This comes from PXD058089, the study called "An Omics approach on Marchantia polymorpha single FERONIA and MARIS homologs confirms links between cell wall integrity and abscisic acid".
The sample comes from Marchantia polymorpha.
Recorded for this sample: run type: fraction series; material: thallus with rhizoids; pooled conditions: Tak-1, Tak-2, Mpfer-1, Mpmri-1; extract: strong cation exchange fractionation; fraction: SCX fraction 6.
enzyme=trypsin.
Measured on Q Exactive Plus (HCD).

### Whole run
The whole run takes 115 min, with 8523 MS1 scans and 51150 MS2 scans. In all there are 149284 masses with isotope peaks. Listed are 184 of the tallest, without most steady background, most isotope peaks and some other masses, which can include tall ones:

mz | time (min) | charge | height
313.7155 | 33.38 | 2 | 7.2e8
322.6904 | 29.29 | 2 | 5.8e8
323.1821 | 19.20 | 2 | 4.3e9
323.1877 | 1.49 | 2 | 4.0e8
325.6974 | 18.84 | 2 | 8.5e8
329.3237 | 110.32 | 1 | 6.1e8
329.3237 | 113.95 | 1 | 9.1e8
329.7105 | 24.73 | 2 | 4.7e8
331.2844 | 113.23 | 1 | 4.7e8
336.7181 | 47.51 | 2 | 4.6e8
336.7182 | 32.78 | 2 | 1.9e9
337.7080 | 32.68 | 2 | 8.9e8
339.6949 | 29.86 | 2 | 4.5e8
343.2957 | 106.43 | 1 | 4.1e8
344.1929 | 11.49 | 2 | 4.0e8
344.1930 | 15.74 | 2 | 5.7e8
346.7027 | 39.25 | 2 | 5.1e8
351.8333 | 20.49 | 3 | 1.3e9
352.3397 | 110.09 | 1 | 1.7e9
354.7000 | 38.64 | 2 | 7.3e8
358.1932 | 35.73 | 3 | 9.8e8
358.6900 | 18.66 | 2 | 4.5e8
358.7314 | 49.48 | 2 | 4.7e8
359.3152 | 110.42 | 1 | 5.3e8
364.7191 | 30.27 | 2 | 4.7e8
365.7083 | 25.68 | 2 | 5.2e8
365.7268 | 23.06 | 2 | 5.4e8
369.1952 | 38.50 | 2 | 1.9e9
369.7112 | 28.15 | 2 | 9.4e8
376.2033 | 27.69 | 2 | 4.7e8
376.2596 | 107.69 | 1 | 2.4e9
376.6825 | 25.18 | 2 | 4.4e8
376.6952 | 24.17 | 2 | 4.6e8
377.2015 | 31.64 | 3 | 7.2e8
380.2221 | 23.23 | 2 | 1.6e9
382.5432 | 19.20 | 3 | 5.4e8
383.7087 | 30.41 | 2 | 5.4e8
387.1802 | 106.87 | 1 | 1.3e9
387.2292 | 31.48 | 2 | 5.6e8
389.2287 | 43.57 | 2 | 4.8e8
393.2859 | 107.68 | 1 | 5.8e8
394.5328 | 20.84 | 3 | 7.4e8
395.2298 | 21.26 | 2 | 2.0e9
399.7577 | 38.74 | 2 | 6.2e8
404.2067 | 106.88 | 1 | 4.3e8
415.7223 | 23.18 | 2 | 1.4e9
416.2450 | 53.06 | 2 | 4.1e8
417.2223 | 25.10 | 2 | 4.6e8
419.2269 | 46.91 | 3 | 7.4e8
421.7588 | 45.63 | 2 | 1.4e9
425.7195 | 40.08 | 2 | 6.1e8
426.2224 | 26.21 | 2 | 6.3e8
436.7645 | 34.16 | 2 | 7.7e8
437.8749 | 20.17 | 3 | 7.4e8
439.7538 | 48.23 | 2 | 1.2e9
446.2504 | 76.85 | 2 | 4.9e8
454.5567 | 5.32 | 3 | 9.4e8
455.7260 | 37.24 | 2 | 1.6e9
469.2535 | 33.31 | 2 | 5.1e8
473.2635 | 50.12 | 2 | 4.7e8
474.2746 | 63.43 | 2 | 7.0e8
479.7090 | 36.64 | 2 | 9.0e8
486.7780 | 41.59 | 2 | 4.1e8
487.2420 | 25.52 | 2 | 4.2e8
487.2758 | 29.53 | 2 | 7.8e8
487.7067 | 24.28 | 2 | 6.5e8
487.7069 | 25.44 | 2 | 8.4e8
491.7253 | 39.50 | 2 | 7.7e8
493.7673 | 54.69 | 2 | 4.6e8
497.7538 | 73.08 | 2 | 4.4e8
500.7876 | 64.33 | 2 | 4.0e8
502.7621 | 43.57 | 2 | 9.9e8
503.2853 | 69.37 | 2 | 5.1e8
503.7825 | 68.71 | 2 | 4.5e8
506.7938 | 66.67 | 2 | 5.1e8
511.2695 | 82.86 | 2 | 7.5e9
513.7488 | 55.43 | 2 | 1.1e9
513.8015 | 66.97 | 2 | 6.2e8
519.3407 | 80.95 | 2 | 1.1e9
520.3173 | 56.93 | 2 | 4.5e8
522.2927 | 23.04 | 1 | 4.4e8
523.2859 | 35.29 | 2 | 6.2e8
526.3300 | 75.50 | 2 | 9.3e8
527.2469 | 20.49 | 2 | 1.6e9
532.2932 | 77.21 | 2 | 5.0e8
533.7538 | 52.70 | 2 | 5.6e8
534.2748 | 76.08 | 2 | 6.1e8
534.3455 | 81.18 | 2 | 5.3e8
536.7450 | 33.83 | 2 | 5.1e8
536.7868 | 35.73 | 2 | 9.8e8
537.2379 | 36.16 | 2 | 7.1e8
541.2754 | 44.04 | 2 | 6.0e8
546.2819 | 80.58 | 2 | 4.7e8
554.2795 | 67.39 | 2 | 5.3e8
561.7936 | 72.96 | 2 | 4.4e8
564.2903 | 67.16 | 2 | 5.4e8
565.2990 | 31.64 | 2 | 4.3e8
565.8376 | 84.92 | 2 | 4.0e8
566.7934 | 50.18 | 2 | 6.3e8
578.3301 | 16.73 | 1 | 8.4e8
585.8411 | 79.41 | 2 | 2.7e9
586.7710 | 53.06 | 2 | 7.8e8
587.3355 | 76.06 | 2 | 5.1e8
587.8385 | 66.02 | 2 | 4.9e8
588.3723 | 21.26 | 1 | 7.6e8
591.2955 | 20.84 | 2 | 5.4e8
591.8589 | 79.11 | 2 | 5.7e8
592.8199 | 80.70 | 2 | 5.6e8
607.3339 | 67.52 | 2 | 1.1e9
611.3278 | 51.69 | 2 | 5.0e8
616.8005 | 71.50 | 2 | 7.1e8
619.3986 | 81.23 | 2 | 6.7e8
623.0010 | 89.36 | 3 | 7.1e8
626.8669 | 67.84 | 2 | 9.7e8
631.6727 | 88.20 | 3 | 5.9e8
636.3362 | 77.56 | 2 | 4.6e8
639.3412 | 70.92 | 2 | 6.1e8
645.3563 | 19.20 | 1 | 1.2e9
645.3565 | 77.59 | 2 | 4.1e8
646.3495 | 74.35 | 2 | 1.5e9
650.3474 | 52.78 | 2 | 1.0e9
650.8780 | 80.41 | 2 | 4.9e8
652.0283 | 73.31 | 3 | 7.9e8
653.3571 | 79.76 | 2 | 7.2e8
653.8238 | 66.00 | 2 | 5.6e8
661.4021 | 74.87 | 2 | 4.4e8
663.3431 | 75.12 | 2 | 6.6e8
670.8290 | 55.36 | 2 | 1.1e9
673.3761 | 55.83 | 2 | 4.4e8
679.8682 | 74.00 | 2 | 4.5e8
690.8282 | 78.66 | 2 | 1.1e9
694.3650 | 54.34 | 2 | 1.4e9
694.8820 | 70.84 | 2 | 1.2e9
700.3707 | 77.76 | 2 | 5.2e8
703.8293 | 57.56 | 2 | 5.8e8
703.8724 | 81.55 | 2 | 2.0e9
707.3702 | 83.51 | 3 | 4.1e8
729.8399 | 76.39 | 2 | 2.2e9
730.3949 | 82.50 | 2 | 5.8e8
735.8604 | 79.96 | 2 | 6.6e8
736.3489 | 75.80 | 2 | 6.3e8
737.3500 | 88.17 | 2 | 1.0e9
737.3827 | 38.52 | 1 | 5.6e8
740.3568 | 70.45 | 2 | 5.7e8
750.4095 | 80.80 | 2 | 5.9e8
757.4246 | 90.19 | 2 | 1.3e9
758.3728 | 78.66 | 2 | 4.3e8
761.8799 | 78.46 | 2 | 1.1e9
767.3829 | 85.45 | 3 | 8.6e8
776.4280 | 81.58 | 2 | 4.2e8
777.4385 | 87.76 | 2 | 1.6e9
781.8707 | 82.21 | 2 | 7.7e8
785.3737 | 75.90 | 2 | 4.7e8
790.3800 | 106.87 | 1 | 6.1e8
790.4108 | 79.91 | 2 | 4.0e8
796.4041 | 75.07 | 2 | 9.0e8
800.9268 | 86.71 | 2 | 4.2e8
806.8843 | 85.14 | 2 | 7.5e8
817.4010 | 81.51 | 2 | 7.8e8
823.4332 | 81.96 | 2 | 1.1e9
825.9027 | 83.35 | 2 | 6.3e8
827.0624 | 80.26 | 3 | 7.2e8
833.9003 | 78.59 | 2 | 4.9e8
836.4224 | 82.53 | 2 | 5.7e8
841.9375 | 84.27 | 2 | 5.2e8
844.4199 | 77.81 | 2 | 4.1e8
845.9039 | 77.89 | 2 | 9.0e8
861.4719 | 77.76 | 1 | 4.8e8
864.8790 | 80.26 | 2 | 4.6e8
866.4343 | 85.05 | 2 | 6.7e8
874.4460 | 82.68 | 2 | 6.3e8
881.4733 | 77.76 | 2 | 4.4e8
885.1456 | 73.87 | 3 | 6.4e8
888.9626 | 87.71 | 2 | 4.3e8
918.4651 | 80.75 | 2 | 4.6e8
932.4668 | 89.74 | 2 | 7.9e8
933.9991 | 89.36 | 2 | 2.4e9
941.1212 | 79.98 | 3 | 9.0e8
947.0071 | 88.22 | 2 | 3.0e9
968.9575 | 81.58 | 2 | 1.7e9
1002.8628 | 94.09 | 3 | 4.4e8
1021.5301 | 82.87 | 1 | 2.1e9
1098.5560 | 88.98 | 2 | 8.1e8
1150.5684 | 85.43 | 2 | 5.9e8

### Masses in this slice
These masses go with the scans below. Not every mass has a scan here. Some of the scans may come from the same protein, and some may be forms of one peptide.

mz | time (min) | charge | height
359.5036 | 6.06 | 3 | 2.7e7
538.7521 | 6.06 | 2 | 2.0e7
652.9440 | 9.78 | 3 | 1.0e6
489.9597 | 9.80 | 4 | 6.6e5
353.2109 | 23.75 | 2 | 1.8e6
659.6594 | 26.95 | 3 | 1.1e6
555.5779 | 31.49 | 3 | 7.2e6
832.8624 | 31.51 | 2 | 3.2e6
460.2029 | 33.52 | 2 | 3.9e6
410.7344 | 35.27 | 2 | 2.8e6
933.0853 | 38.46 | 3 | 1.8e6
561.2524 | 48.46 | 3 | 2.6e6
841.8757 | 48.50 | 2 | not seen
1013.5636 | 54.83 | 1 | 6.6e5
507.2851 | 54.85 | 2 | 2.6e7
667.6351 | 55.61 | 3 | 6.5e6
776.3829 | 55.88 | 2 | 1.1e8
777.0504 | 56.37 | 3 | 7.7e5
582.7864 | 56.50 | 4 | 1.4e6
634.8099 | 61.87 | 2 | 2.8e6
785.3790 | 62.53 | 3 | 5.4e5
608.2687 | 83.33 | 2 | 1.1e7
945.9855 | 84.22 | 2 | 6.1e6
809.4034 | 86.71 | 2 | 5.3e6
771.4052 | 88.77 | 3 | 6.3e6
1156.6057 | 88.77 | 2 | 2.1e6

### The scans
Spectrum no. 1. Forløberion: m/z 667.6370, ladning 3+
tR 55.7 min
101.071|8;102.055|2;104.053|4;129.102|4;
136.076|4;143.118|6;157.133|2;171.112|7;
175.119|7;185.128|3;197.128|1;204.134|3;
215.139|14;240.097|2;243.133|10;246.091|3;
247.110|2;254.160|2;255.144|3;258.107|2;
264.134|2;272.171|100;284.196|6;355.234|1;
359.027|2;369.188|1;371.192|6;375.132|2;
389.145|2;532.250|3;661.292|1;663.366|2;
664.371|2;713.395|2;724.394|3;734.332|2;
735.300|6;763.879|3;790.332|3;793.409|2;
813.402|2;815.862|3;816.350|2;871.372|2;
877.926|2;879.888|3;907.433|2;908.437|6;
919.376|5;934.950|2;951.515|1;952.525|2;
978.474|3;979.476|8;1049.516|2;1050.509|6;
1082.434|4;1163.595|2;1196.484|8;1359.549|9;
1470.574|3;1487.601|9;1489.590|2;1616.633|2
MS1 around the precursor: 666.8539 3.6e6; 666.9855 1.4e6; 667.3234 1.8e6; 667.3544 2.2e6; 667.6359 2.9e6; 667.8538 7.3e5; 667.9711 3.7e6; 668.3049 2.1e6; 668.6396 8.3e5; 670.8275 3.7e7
Peak labels:
- imm Q, 101.07
- imm E, 102.06
- imm Y, 136.08
- y1, 175.12
- a2, 215.14
- internal-EQ-H2O, 240.10
- b2, 243.13
- y2-H2O, 254.16
- y2-NH3, 255.14
- internal-EQ, 258.11
- y2, 272.17
- y3-H2O, 369.19
- b3, 371.19
- internal-YRPD, 532.25
- y11^2, 734.33
- y12^2, 815.86
- y13-NH3^2, 871.37
- y13^2, 879.89
Possible peptides:
* LEQYNYEEEYRPDPR | 0.90
Probable co-eluting peptide: GILAADESTGTIGK (2+, m/z 666.86): b2 171.11, y2 204.13, b3 284.20, b4 355.23, y7 663.37, y9 907.43, y10 978.47, y11 1049.52

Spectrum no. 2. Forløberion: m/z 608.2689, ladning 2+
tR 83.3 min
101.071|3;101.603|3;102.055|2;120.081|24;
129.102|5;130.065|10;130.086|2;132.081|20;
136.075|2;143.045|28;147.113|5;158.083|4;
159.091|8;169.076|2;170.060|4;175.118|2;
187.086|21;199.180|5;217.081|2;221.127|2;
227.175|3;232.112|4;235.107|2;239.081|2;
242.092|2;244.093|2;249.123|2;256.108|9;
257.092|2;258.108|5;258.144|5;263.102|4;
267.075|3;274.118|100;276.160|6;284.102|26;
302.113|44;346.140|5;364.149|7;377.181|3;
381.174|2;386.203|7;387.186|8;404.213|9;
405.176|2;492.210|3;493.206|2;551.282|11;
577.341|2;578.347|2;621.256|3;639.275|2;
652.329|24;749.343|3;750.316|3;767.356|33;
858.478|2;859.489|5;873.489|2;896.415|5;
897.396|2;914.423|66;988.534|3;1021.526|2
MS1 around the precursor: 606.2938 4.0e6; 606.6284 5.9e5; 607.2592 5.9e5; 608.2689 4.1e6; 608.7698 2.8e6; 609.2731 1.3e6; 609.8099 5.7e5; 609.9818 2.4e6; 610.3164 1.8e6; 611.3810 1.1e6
Peak labels:
- imm Q, 101.07
- imm E, 102.06
- imm F, 120.08
- y1-H2O, 129.10
- y1-NH3, 130.09
- y1, 147.11
- imm W, 159.09
- internal-DT, 217.08
- internal-TF-CO, 221.13
- internal-FD-CO, 235.11
- internal-TF, 249.12
- internal-QE, 258.11
- y2-H2O, 258.14
- internal-FD, 263.10
- a2, 274.12
- b2-H2O, 284.10
- b2, 302.11
- internal-FDT-H2O, 346.14
- internal-FDT, 364.15
- internal-TFQ, 377.18
- y3-H2O, 386.20
- y3-NH3, 387.19
- y3, 404.21
- internal-FQE, 405.18
- internal-DTFQ, 492.21
- y4, 551.28
- y5, 652.33
- y6-H2O, 749.34
- y6, 767.36
- y7-H2O, 896.42
- y7-NH3, 897.40
- y7, 914.42
Possible peptides:
* DWFDTFQEK | 0.99

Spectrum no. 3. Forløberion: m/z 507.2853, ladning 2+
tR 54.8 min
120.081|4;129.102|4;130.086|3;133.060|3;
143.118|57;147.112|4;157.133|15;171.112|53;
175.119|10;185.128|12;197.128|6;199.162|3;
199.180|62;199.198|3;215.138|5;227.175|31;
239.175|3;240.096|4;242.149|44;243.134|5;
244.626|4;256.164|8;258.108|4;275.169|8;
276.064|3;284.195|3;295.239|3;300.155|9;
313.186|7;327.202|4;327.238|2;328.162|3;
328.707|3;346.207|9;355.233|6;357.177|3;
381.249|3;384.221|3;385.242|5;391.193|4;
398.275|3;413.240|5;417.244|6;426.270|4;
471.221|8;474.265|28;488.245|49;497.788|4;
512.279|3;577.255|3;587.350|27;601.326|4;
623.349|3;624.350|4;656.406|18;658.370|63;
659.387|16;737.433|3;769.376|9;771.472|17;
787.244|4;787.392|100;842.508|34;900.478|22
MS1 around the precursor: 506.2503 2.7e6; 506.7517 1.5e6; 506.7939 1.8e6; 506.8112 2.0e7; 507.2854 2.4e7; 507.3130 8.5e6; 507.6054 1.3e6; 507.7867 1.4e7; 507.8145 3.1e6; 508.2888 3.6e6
Peak labels:
- y1, 175.12
- a2, 199.18
- b2, 227.18
- y4^2, 244.63
- internal-LEG, 300.16
- a4, 385.24
- y3, 391.19
- b4, 413.24
- y4-NH3, 471.22
- y4, 488.25
- y5, 601.33
- y7-H2O, 769.38
- y7, 787.39
- y8, 900.48
Possible peptides:
* ILEGLPSER | 0.99
Probable co-eluting peptide: AVALALGAAGAK (2+, m/z 506.81): y1 147.11, b2 171.11, b3 242.15, y3 275.17, y4 346.21, b4 355.23, y5 417.24, b5 426.27, y6 474.27, y7 587.35, y9 771.47, y10 842.51

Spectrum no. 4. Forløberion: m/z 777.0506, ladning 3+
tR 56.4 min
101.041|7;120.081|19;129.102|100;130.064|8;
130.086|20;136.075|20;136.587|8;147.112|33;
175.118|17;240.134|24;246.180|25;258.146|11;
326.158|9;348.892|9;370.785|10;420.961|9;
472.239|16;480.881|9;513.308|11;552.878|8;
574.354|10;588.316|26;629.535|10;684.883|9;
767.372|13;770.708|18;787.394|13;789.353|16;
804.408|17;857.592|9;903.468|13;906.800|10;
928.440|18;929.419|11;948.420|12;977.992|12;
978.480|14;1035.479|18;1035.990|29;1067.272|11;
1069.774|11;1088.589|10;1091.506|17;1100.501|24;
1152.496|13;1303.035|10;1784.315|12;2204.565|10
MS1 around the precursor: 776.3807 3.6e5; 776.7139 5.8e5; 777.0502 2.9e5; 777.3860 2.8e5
Peak labels:
- imm F, 120.08
- y1-H2O, 129.10
- y1-NH3, 130.09
- y1, 147.11
- b2-H2O, 240.13
- y2, 246.18
- b2, 258.15
- b4, 472.24
- y5, 574.35
- y11^2, 588.32
- prec-NH3^3, 770.71
- y7-NH3, 787.39
- b7, 789.35
- y7, 804.41
- y8, 903.47
- y17^2, 928.44
- y18^2, 977.99
- y19^2, 1035.48
- y10, 1088.59
- y20-NH3^2, 1091.51
- b10, 1152.50
Possible peptides:
* KEDVSTETFDSGKVDDSQIVK picked at isotope +2 | 0.99

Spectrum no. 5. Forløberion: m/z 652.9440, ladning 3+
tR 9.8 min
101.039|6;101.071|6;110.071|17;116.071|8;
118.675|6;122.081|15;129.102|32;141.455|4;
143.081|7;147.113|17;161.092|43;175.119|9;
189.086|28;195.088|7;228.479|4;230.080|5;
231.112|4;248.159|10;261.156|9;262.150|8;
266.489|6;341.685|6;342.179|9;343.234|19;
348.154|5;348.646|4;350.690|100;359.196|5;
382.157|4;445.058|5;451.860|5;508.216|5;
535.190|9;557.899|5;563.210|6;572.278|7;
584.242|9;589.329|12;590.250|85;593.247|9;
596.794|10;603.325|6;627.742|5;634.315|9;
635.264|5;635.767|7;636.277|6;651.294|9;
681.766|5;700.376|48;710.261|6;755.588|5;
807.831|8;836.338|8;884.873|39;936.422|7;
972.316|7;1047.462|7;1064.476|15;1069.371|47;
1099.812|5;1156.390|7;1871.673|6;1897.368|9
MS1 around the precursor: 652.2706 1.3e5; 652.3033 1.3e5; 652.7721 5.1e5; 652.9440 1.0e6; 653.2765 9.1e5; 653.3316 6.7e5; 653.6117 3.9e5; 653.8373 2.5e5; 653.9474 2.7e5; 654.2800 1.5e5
Peak labels:
- imm H, 110.07
- y1-H2O, 129.10
- y1, 147.11
- a2, 161.09
- b2, 189.09
- y2, 261.16
- y6-H2O^2, 341.69
- y6-NH3^2, 342.18
- b7^2, 348.65
- y6^2, 350.69
- internal-PGSEH, 508.22
- y15^3, 557.90
- y16^3, 590.25
- y5, 603.33
- y6, 700.38
- y14^2, 807.83
- y15^2, 836.34
- y16^2, 884.87
Possible peptides:
* TSPGSEHSDEDDPGRENK | 0.90

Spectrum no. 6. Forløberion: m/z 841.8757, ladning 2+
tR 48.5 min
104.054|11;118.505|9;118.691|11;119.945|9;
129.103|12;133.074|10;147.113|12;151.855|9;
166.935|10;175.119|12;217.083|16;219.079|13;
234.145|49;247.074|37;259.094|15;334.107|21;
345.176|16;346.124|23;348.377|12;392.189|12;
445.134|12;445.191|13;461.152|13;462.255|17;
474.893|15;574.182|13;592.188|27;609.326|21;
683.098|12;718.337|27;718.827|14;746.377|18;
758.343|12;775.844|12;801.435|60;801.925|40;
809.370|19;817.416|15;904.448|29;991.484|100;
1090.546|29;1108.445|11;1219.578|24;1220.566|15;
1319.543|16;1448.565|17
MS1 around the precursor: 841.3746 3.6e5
Peak labels:
- imm M, 104.05
- y1-H2O, 129.10
- y1, 147.11
- internal-SE, 217.08
- a2, 219.08
- y2, 234.15
- b2, 247.07
- internal-EE, 259.09
- b3, 334.11
- y3-H2O, 345.18
- internal-SEE, 346.12
- b4-H2O, 445.13
- internal-SEEV, 445.19
- internal-DSEE, 461.15
- y4, 462.26
- b5-H2O, 574.18
- b5, 592.19
- y5, 609.33
- y13^2, 718.34
- y6, 746.38
- y14^2, 775.84
- y7, 817.42
- y8, 904.45
- y9, 991.48
- y10, 1090.55
- y11, 1219.58
- b12, 1319.54
Possible peptides:
* MDSEEVSSAHFVESK picked at isotope +1 | 0.99

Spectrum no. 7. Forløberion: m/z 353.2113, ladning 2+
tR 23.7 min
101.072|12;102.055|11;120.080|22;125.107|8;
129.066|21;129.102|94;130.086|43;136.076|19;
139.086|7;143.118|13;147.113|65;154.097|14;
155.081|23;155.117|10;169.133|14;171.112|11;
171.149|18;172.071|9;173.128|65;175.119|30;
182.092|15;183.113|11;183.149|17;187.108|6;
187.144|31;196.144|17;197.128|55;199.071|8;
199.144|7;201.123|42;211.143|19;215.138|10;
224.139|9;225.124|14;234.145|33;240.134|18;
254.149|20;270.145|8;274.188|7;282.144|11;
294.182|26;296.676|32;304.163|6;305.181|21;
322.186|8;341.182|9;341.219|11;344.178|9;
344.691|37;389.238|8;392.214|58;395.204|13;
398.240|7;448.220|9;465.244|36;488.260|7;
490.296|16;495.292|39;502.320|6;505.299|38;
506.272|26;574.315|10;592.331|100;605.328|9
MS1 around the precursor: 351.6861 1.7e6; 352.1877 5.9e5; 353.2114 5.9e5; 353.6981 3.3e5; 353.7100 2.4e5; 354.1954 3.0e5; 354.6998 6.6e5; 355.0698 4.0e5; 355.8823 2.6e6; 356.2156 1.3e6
Peak labels:
- y1-H2O, 129.10
- y1-NH3, 130.09
- y1, 147.11
- a2, 173.13
- b2-H2O, 183.11
- b2, 201.12
- y2, 234.15
- y3, 305.18
- y4, 392.21
- y5, 505.30
- y6-H2O, 574.32
- y6, 592.33
Possible peptides:
* LSISASK | 0.99

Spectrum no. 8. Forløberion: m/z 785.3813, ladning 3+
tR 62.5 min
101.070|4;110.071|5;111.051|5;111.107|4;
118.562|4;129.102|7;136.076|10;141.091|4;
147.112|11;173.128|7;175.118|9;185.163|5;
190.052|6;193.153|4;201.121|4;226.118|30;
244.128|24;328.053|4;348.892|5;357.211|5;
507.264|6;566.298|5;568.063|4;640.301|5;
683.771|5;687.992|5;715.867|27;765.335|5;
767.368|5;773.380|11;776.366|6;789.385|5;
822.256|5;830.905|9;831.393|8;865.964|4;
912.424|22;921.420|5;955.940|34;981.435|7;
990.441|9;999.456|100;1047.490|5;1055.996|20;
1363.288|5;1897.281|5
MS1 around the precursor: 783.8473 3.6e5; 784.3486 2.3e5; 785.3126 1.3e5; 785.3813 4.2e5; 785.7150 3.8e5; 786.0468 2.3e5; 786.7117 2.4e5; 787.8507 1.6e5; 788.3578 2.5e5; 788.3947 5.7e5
Peak labels:
- imm Q, 101.07
- imm Y, 136.08
- internal-IS-CO, 173.13
- y1, 175.12
- internal-IS, 201.12
- b3-H2O, 226.12
- b3, 244.13
- b4, 357.21
- y10^2, 566.30
- y13^2, 715.87
- y14^2, 773.38
- y7, 789.39
- y16^2, 912.42
- y17^2, 955.94
- y18^2, 999.46
- y19-NH3^2, 1047.49
- y19^2, 1056.00
Possible peptides:
* GSVISSYDDGIEVSRPTNQSSR | 0.99

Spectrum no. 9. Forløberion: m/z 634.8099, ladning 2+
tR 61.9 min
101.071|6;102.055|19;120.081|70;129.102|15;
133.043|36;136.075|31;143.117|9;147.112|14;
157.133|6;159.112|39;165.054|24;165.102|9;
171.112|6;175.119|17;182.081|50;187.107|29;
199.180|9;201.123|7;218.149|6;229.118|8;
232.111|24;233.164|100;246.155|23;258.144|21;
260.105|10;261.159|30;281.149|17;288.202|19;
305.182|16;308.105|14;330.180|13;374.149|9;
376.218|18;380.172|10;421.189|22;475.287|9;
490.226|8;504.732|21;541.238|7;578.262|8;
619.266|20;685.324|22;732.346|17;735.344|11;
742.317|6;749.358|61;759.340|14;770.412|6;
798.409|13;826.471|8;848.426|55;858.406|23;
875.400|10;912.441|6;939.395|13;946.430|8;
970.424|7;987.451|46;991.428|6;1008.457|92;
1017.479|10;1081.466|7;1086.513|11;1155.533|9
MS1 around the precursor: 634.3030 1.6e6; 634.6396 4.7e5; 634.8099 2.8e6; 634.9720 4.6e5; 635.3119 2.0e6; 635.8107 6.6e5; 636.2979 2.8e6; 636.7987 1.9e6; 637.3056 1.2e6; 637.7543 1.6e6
Peak labels:
- imm F, 120.08
- y1-H2O, 129.10
- imm C(cam), 133.04
- internal-VA-CO, 143.12
- y1, 147.11
- internal-VA, 171.11
- y2-NH3, 201.12
- y2, 218.15
- internal-C[Carbamidomethyl]V-CO, 232.11
- a2, 233.16
- internal-VAS, 258.14
- internal-C[Carbamidomethyl]V, 260.11
- b2, 261.16
- y3, 305.18
- internal-FC[Carbamidomethyl], 308.11
- internal-C[Carbamidomethyl]VN, 374.15
- y4, 376.22
- b3, 421.19
- y5, 475.29
- y9^2, 504.73
- y10^2, 578.26
- y7, 749.36
- y8, 848.43
- b8-H2O, 946.43
- y9-NH3, 991.43
- y9, 1008.46
- y10, 1155.53
Possible peptides:
* LFC[Carbamidomethyl]VNC[Carbamidomethyl]VASAK | 0.99

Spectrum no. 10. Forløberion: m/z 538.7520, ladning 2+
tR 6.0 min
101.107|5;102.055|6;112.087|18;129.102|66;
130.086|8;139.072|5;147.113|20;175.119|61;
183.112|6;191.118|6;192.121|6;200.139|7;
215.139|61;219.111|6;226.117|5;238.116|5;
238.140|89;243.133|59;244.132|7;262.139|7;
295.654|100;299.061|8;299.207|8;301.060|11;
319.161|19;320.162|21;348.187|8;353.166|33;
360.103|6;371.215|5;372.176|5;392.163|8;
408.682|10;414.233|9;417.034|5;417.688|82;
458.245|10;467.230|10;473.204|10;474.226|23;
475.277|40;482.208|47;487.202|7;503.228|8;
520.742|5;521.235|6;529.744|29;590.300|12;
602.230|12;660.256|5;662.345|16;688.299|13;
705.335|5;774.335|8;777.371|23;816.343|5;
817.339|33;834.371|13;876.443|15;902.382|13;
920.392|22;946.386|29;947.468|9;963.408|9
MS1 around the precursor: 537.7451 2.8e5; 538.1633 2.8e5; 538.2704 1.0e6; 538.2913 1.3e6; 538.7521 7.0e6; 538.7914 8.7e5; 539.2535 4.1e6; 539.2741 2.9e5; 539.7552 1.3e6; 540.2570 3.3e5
Peak labels:
- imm E, 102.06
- imm R-NH3, 112.09
- y1, 175.12
- a2, 215.14
- y4^2, 238.14
- b2, 243.13
- y5^2, 295.65
- y6^2, 353.17
- internal-EDD, 360.10
- y3-NH3, 371.22
- b3, 372.18
- y7-H2O^2, 408.68
- y7^2, 417.69
- y4-NH3, 458.25
- y8-H2O^2, 473.20
- y4, 475.28
- y8^2, 482.21
- b4, 487.20
- prec-H2O^2, 529.74
- y5, 590.30
- b5, 602.23
- y6-NH3, 688.30
- y7-NH3, 817.34
- y7, 834.37
- b8, 902.38
- y8-NH3, 946.39
- y8, 963.41
Possible peptides:
* IEEDDSGRR | 0.99

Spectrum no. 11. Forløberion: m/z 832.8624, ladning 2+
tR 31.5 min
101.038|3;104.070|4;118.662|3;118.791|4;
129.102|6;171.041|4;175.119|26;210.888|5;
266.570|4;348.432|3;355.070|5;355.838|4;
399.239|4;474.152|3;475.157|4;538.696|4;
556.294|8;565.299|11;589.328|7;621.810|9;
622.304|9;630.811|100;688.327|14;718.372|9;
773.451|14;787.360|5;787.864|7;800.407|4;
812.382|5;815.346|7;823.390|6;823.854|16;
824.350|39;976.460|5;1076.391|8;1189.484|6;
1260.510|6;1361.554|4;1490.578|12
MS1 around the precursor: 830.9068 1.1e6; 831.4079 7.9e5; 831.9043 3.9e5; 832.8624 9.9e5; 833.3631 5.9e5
Peak labels:
- y1, 175.12
- b8^2, 538.70
- y5, 589.33
- y10-H2O^2, 621.81
- y10-NH3^2, 622.30
- y10^2, 630.81
- y11^2, 688.33
- y6, 718.37
- prec-H2O^2, 823.85
- prec-NH3^2, 824.35
- y8, 976.46
- b8, 1076.39
- b9, 1189.48
- b10, 1260.51
- b11, 1361.55
- b12, 1490.58
Possible peptides:
* C[Carbamidomethyl]EDQREEELATER | 0.99

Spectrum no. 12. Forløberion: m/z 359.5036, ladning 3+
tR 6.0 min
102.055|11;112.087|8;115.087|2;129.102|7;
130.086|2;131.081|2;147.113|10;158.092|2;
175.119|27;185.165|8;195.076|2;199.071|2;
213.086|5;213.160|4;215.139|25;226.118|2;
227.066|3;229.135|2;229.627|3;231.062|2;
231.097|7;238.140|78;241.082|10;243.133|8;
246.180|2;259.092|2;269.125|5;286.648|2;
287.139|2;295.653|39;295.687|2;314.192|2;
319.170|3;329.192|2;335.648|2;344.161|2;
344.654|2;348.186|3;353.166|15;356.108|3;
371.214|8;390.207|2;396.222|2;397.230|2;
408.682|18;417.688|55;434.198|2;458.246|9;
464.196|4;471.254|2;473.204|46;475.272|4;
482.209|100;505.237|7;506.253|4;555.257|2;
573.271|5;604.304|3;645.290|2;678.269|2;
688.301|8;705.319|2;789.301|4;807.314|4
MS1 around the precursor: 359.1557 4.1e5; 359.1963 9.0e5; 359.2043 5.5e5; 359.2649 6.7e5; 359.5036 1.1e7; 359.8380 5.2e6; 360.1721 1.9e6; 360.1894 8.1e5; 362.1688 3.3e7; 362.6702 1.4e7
The same neutral mass as scan 10, at another charge and at about the same time. Recurring here: that scan's b2, y1, y4, y4^2, y5^2, y6^2, y7^2 and y8^2.
Peak labels:
- imm E, 102.06
- imm R-NH3, 112.09
- y1-NH3, 158.09
- y1, 175.12
- a2, 215.14
- y4-H2O^2, 229.14
- y4-NH3^2, 229.63
- internal-DD, 231.06
- internal-EE-CO, 231.10
- y4^2, 238.14
- internal-EE-H2O, 241.08
- b2, 243.13
- internal-EE, 259.09
- y5-H2O^2, 286.65
- y5-NH3^2, 287.14
- y5^2, 295.65
- y2-NH3, 314.19
- y6-H2O^2, 344.16
- y6-NH3^2, 344.65
- y6^2, 353.17
- y3-NH3, 371.21
- y7-H2O^2, 408.68
- y7^2, 417.69
- y4-NH3, 458.25
- y8-H2O^2, 473.20
- y4, 475.27
- y8^2, 482.21
- y5-NH3, 573.27
- y6-NH3, 688.30
Possible peptides:
* IEEDDSGRR | 0.99

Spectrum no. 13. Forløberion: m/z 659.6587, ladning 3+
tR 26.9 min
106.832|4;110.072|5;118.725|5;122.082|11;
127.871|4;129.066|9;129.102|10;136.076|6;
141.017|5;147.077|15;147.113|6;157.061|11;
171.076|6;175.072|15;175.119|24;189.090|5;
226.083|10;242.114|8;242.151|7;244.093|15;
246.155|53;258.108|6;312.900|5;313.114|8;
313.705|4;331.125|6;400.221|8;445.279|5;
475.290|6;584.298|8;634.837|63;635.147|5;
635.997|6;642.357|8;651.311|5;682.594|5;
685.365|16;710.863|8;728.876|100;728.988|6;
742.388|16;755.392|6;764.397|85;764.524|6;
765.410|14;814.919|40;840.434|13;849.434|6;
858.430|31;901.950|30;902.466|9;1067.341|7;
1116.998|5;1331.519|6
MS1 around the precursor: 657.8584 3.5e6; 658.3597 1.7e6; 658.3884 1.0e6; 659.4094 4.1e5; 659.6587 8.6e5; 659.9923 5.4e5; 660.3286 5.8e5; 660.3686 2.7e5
Peak labels:
- a2, 147.08
- b2-H2O, 157.06
- b2, 175.07
- y1, 175.12
- b3-H2O, 244.09
- y2, 246.16
- b4-H2O, 331.13
- y12^2, 634.84
- y13^2, 685.37
- y14^2, 728.88
- y7, 742.39
- y15-H2O^2, 755.39
- y15^2, 764.40
- y16^2, 814.92
- y17-H2O^2, 849.43
- y17^2, 858.43
- y18^2, 901.95
Possible peptides:
* SSSSTASTPTATRPSTPNAR | 0.99

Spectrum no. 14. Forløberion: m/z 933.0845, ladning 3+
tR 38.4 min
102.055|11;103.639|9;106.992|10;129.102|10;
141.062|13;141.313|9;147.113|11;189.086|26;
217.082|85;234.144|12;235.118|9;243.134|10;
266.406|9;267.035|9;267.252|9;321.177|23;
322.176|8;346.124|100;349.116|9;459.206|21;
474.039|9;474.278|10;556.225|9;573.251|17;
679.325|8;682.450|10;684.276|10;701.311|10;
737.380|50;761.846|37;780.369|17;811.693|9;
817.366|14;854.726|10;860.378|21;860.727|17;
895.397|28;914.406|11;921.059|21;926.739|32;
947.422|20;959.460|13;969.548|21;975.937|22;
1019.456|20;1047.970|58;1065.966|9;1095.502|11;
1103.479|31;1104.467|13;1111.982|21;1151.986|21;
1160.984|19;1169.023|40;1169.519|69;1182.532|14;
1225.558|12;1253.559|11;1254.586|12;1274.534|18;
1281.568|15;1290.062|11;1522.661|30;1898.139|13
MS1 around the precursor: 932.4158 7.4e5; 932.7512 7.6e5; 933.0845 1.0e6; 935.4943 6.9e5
Peak labels:
- imm E, 102.06
- y1-H2O, 129.10
- y1, 147.11
- a2, 189.09
- b2, 217.08
- y2, 234.14
- internal-PH, 235.12
- internal-EL, 243.13
- y3, 321.18
- b3, 346.12
- b4, 459.21
- b5-NH3, 556.23
- b5, 573.25
- y7, 679.33
- b6-NH3, 684.28
- b6, 701.31
- y16^2, 761.85
- y8, 780.37
- y9, 895.40
- prec-NH3^3, 926.74
- y19^2, 947.42
- y20^2, 975.94
- y21^2, 1019.46
- y22^2, 1047.97
- y11, 1095.50
- y23-NH3^2, 1103.48
- y23^2, 1111.98
- y24^2, 1169.02
- y24^2 isotope, 1169.52
- y12, 1182.53
- y25^2, 1225.56
- b26^2, 1281.57
- y26^2, 1290.06
- y16, 1522.66
Possible peptides:
* SEELNQGSGPHHPGDASSLDTSEAASSK picked at isotope +2 | 0.99

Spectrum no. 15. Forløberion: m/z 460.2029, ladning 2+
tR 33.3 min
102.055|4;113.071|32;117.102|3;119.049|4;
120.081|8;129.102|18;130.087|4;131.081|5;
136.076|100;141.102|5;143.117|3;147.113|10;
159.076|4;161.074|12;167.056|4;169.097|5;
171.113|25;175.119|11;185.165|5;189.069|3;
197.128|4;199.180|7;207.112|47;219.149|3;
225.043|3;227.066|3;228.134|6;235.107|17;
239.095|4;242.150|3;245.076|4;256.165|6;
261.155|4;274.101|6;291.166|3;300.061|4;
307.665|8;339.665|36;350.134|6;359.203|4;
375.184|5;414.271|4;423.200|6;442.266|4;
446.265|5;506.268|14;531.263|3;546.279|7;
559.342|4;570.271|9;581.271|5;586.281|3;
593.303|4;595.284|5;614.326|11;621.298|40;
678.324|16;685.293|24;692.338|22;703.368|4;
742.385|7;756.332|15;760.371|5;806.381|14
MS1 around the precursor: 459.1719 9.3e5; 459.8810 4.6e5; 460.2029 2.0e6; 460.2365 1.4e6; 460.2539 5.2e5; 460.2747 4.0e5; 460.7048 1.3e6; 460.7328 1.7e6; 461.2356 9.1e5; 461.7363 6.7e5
Peak labels:
- imm F, 120.08
- imm Y, 136.08
- y1, 175.12
- a2, 207.11
- b2, 235.11
- b3, 350.13
- y3-CH4SO, 359.20
- y3, 423.20
- y4-CH4SO, 506.27
- y4, 570.27
- y5-CH4SO, 621.30
- y5, 685.29
- y6-CH4SO, 692.34
- y6, 756.33
Possible peptides:
* YADFTM[Oxidation]R | 0.99
Probable co-eluting peptide: IGAPAM[Oxidation]TSR (2+, m/z 460.24): b2 171.11, b3 242.15, y5 581.27, y6 678.32, y8 806.38

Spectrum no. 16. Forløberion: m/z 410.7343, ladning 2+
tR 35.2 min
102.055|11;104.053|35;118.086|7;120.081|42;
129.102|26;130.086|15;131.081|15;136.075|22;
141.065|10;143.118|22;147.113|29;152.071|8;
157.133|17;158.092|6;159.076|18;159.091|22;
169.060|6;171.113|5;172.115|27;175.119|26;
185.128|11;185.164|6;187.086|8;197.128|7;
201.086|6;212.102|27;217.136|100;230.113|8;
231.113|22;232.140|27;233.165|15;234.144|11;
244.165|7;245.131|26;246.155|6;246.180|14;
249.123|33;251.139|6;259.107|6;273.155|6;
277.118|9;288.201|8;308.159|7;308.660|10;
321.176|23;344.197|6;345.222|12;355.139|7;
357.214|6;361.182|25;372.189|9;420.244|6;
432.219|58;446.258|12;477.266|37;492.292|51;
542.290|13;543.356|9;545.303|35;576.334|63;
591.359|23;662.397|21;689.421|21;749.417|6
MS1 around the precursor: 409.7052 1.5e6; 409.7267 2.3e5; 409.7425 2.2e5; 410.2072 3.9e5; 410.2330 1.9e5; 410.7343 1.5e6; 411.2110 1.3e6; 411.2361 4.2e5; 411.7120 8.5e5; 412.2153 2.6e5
Peak labels:
- imm M, 104.05
- y1-H2O, 129.10
- y1-NH3, 130.09
- y1, 147.11
- a2, 217.14
- y2, 234.14
- b2, 245.13
- y3, 321.18
- b3, 344.20
- y4, 420.24
- y5, 477.27
- y6, 576.33
- y7, 689.42
Possible peptides:
* MLVGVSSK | 0.99

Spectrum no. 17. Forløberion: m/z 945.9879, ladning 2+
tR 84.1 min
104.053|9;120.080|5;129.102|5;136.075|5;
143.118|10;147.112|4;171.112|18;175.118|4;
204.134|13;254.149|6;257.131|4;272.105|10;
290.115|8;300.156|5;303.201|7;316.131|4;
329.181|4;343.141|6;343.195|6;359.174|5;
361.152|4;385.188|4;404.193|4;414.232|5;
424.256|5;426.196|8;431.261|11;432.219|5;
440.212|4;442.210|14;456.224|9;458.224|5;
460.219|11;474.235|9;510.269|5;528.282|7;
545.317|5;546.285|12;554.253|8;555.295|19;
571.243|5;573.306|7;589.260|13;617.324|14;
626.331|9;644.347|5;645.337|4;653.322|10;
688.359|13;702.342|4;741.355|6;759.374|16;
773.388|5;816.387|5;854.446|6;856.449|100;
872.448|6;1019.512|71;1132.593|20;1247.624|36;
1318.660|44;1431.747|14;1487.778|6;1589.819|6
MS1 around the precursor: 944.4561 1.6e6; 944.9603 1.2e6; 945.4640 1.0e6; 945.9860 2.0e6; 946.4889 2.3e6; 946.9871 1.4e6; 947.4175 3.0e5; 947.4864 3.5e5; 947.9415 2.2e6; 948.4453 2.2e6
Peak labels:
- imm M, 104.05
- y1-H2O, 129.10
- imm Y, 136.08
- a2, 143.12
- y1, 147.11
- b2, 171.11
- y2, 204.13
- internal-MGT-H2O, 272.11
- internal-MGT, 290.12
- internal-LAD, 300.16
- y3, 303.20
- internal-GTLA, 343.20
- b4, 359.17
- y4-NH3, 414.23
- internal-PAAAD, 426.20
- y4, 431.26
- b5-H2O, 442.21
- b5, 460.22
- y5-H2O, 528.28
- y5, 546.29
- internal-PAAADQ, 554.25
- b6-H2O, 555.30
- b6, 573.31
- y6, 617.32
- b7-H2O, 626.33
- b7, 644.35
- y7, 688.36
- b8-H2O, 741.36
- b8, 759.37
- b9-H2O, 854.45
- y9, 856.45
- b9, 872.45
- y10, 1019.51
- y12, 1247.62
- y13, 1318.66
- y14, 1431.75
- y16, 1589.82
Possible peptides:
* AVMGTLADIYPAAADQVGK | 0.99

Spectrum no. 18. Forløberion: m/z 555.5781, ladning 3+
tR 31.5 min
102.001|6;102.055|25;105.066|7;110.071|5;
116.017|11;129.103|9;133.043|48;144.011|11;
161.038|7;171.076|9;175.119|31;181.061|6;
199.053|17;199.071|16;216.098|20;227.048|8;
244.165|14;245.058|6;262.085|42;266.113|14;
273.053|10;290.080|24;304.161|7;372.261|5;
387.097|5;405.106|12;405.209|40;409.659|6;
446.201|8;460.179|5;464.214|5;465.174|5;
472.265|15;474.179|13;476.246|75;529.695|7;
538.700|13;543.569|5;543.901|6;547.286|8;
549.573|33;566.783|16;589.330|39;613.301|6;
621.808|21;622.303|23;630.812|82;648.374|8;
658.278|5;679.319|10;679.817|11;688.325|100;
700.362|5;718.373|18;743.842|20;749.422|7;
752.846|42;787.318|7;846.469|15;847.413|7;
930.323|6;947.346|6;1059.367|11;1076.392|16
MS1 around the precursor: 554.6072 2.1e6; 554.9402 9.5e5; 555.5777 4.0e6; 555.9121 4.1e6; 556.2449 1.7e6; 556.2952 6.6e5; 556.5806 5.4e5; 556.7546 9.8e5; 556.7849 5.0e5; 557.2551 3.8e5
The same neutral mass as scan 11, in a different charge state and at about the same time. Recurring here: that scan's b8, b8^2, y1, y5, y6, y10^2 and y11^2.
Peak labels:
- imm E, 102.06
- a1, 133.04
- y1, 175.12
- a2, 262.09
- b2, 290.08
- y2, 304.16
- b3-H2O, 387.10
- b3, 405.11
- y3, 405.21
- b6^2, 409.66
- b7-H2O^2, 465.17
- b7^2, 474.18
- y4, 476.25
- b8-H2O^2, 529.70
- b8^2, 538.70
- prec-H2O^3, 549.57
- y9^2, 566.78
- y5, 589.33
- y10-H2O^2, 621.81
- y10-NH3^2, 622.30
- y10^2, 630.81
- y11-H2O^2, 679.32
- y11-NH3^2, 679.82
- y11^2, 688.33
- y6-H2O, 700.36
- y6, 718.37
- y12-H2O^2, 743.84
- y12^2, 752.85
- y7, 847.41
- b7-NH3, 930.32
- b7, 947.35
- b8-NH3, 1059.37
- b8, 1076.39
Possible peptides:
* C[Carbamidomethyl]EDQREEELATER | 0.99

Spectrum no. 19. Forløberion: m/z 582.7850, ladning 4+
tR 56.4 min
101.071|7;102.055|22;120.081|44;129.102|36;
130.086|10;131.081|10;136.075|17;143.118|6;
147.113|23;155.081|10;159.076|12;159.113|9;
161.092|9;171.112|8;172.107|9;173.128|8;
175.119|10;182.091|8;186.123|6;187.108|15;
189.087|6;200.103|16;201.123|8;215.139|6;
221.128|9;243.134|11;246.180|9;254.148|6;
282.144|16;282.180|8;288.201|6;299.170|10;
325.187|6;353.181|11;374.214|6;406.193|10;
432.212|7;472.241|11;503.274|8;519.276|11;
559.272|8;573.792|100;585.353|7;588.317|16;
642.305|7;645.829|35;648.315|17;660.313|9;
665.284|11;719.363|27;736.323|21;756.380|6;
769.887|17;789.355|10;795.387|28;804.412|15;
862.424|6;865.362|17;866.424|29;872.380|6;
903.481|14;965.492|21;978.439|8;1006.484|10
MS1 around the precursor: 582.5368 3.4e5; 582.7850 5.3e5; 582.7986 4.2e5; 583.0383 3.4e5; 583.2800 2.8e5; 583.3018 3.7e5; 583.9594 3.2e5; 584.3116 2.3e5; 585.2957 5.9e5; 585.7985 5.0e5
Peak labels:
- imm Q, 101.07
- imm E, 102.06
- imm F, 120.08
- y1-H2O, 129.10
- y1-NH3, 130.09
- y1, 147.11
- y2, 246.18
- b4, 472.24
- b5, 559.27
- y11^2, 588.32
- b6-H2O, 642.31
- y12^2, 645.83
- b6, 660.31
- y13^2, 719.36
- y14^2, 769.89
- b7, 789.36
- y7, 804.41
- y8, 903.48
Possible peptides:
* KEDVSTETFDSGKVDDSQIVK picked at isotope +1 | 0.99

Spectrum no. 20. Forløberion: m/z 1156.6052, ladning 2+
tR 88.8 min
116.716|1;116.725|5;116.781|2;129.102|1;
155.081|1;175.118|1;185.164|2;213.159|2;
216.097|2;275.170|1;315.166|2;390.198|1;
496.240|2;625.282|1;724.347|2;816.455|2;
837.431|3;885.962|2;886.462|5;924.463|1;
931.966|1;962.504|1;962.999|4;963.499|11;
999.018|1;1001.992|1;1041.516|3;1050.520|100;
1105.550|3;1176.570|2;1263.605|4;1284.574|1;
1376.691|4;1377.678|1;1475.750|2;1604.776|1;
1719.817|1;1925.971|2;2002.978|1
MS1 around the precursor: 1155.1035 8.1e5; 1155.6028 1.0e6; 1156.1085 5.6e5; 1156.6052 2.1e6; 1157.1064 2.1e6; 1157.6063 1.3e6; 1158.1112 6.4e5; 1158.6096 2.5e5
Peak labels:
- y1, 175.12
- a2, 185.16
- b2, 213.16
- internal-PPSVD, 496.24
- internal-PPSVDE, 625.28
- y7, 816.46
- b8, 837.43
- y19^2, 1001.99
- y20-H2O^2, 1041.52
- y20^2, 1050.52
- y10, 1105.55
- y11, 1176.57
- y12, 1263.61
- y13, 1376.69
- y14, 1475.75
- y15, 1604.78
- y16, 1719.82
- y19, 2002.98
Possible peptides:
* IVPPSVDEVLSASSDQATEVIR | 0.99

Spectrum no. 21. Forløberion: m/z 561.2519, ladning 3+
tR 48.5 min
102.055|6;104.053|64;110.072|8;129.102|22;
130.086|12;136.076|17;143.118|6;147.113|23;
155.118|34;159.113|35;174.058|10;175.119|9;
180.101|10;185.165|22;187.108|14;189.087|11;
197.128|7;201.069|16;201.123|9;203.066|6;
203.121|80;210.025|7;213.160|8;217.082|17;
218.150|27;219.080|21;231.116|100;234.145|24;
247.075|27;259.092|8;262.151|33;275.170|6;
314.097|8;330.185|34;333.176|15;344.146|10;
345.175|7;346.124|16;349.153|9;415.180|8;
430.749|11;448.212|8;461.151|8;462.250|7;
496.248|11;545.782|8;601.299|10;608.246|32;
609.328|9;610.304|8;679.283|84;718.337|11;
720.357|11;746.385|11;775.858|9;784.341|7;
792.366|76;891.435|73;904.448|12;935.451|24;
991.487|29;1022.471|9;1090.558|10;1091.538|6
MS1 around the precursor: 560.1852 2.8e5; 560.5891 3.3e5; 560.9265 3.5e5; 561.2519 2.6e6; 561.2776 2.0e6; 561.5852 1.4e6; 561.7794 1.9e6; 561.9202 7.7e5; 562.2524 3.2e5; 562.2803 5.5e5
Peak labels:
- imm E, 102.06
- imm M, 104.05
- imm H, 110.07
- y1-H2O, 129.10
- y1-NH3, 130.09
- y1, 147.11
- a2, 219.08
- y2, 234.15
- b2, 247.08
- y3-H2O, 345.18
- internal-SEE, 346.12
- internal-DSEE, 461.15
- y4, 462.25
- y9^2, 496.25
- y10^2, 545.78
- y11-H2O^2, 601.30
- y5, 609.33
- y11^2, 610.30
- y13^2, 718.34
- y6, 746.39
- y14^2, 775.86
- y8, 904.45
- y9, 991.49
- y10, 1090.56
Possible peptides:
* MDSEEVSSAHFVESK | 0.99
Probable co-eluting peptide: VMVIAC[Carbamidomethyl]ADSR (2+, m/z 561.28): y1 175.12, b2 231.12, y2 262.15, b3 330.19, y5 608.25, y6 679.28, y7 792.37, y8 891.44

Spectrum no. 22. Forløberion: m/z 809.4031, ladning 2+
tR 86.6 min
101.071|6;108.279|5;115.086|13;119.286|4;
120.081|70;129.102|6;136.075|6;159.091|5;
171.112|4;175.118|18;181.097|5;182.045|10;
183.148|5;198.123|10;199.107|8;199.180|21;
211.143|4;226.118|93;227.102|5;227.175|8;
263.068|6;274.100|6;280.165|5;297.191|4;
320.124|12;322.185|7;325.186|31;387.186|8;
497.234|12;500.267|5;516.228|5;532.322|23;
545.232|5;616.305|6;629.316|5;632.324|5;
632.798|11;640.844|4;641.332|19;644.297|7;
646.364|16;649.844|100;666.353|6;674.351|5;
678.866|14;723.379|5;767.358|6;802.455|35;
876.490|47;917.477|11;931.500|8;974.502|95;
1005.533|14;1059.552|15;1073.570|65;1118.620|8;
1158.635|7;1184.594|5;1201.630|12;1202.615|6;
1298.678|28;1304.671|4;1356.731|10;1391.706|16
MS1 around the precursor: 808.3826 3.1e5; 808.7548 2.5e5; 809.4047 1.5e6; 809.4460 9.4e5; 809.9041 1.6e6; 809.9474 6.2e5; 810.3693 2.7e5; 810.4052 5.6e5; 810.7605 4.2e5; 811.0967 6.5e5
Peak labels:
- imm Q, 101.07
- imm F, 120.08
- y1, 175.12
- internal-PL-CO, 183.15
- internal-PQ-CO, 198.12
- internal-PL, 211.14
- internal-PQ, 226.12
- b3, 320.12
- y2, 322.19
- internal-PQV, 325.19
- internal-PQVGD, 497.23
- y4, 532.32
- b5, 545.23
- a6, 616.31
- y12-H2O^2, 640.84
- y12-NH3^2, 641.33
- b6, 644.30
- y5, 646.36
- y12^2, 649.84
- y13^2, 723.38
- y7, 802.46
- y8, 917.48
- y9, 974.50
- y10, 1073.57
- y11-NH3, 1184.59
- y11, 1201.63
- y12, 1298.68
Possible peptides:
* DGFPQVGDGVNPLFR | 0.99

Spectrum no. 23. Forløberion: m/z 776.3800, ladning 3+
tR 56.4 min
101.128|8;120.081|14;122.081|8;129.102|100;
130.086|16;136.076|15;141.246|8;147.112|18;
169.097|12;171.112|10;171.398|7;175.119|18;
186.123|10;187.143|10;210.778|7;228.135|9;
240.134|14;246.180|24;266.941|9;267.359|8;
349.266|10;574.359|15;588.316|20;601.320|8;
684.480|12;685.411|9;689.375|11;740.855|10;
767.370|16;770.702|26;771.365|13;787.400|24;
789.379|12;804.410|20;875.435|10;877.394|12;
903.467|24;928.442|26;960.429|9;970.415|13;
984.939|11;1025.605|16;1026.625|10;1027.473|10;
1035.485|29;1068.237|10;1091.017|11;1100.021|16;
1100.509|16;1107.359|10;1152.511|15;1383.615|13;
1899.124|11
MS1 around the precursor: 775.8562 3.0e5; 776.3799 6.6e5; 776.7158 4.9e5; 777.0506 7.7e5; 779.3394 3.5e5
Peak labels:
- imm F, 120.08
- y1-H2O, 129.10
- y1-NH3, 130.09
- y1, 147.11
- internal-GK, 186.12
- b2-H2O, 240.13
- y2, 246.18
- y5, 574.36
- y11^2, 588.32
- y6, 689.38
- prec-NH3^3, 770.70
- b7-H2O, 771.37
- y7, 804.41
- b16^2, 877.39
- y8, 903.47
- y17^2, 928.44
- b18^2, 984.94
- y19^2, 1035.49
- b20^2, 1091.02
- y20^2, 1100.02
- b10, 1152.51
Possible peptides:
* KEDVSTETFDSGKVDDSQIVK | 0.99

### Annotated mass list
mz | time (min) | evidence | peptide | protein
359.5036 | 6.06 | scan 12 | IEEDDSGRR | RNA helicase (A0A176VUK2)
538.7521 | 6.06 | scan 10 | IEEDDSGRR | RNA helicase (A0A176VUK2)
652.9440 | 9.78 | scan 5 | TSPGSEHSDEDDPGRENK | Uncharacterized protein (A0A176VRJ9)
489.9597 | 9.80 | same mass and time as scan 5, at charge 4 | TSPGSEHSDEDDPGRENK | Uncharacterized protein (A0A176VRJ9)
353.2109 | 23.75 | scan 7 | LSISASK | Uncharacterized protein (A0A176VRJ9)
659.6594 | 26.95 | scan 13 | SSSSTASTPTATRPSTPNAR | Uncharacterized protein (A0A176VRJ9)
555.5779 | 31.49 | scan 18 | C[Carbamidomethyl]EDQREEELATER | GYF domain-containing protein (A0A176VRI1)
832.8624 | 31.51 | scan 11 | C[Carbamidomethyl]EDQREEELATER | GYF domain-containing protein (A0A176VRI1)
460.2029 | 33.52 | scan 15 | YADFTM[Oxidation]R | GYF domain-containing protein (A0A176VRI1)
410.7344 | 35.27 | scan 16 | MLVGVSSK | Uncharacterized protein (A0A176VRJ9)
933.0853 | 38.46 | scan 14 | SEELNQGSGPHHPGDASSLDTSEAASSK picked at isotope +2 | Uncharacterized protein (A0A176VRJ9)
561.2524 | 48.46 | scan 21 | MDSEEVSSAHFVESK | Uncharacterized protein (A0A176VRJ9)
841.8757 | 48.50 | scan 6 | MDSEEVSSAHFVESK picked at isotope +1 | Uncharacterized protein (A0A176VRJ9)
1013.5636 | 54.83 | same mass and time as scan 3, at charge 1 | ILEGLPSER | RNA helicase (A0A176VUK2)
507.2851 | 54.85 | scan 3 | ILEGLPSER | RNA helicase (A0A176VUK2)
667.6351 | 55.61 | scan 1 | LEQYNYEEEYRPDPR | GYF domain-containing protein (A0A176VRI1)
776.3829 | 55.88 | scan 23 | KEDVSTETFDSGKVDDSQIVK | Uncharacterized protein (A0A176VRJ9)
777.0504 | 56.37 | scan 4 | KEDVSTETFDSGKVDDSQIVK picked at isotope +2 | Uncharacterized protein (A0A176VRJ9)
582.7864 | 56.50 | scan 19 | KEDVSTETFDSGKVDDSQIVK picked at isotope +1 | Uncharacterized protein (A0A176VRJ9)
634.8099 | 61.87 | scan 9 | LFC[Carbamidomethyl]VNC[Carbamidomethyl]VASAK | RNA helicase (A0A176VUK2)
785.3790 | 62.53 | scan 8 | GSVISSYDDGIEVSRPTNQSSR | Uncharacterized protein (A0A176VRJ9)
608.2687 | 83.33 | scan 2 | DWFDTFQEK | GYF domain-containing protein (A0A176VRI1)
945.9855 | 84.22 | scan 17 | AVMGTLADIYPAAADQVGK | RNA helicase (A0A176VUK2)
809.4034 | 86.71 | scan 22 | DGFPQVGDGVNPLFR | RNA helicase (A0A176VUK2)
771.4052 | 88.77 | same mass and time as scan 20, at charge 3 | IVPPSVDEVLSASSDQATEVIR | RNA helicase (A0A176VUK2)
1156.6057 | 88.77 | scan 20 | IVPPSVDEVLSASSDQATEVIR | RNA helicase (A0A176VUK2)

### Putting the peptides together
- Scans 1, 2, 11, 15 and 18: 4 peptides of GYF domain-containing protein (AXG93_1231s1160, A0A176VRI1). These scans cover residues 51-65, 113-125, 210-216 and 420-428 of its 450 residues.
- Scans 3, 9, 10, 12, 17, 20 and 22: 6 peptides of RNA helicase (AXG93_1615s1420, A0A176VUK2). These scans cover residues 145-159, 416-424, 467-477, 616-637, 710-728 and 772-780 of its 966 residues.
- Scans 4, 5, 6, 7, 8, 13, 14, 16, 19, 21 and 23: 8 peptides of Uncharacterized protein (AXG93_938s1040, A0A176VRJ9). These scans cover residues 206-232, 382-403, 1345-1352, 1440-1460, 1632-1659, 1735-1749 and 2190-2207 of its 3161 residues.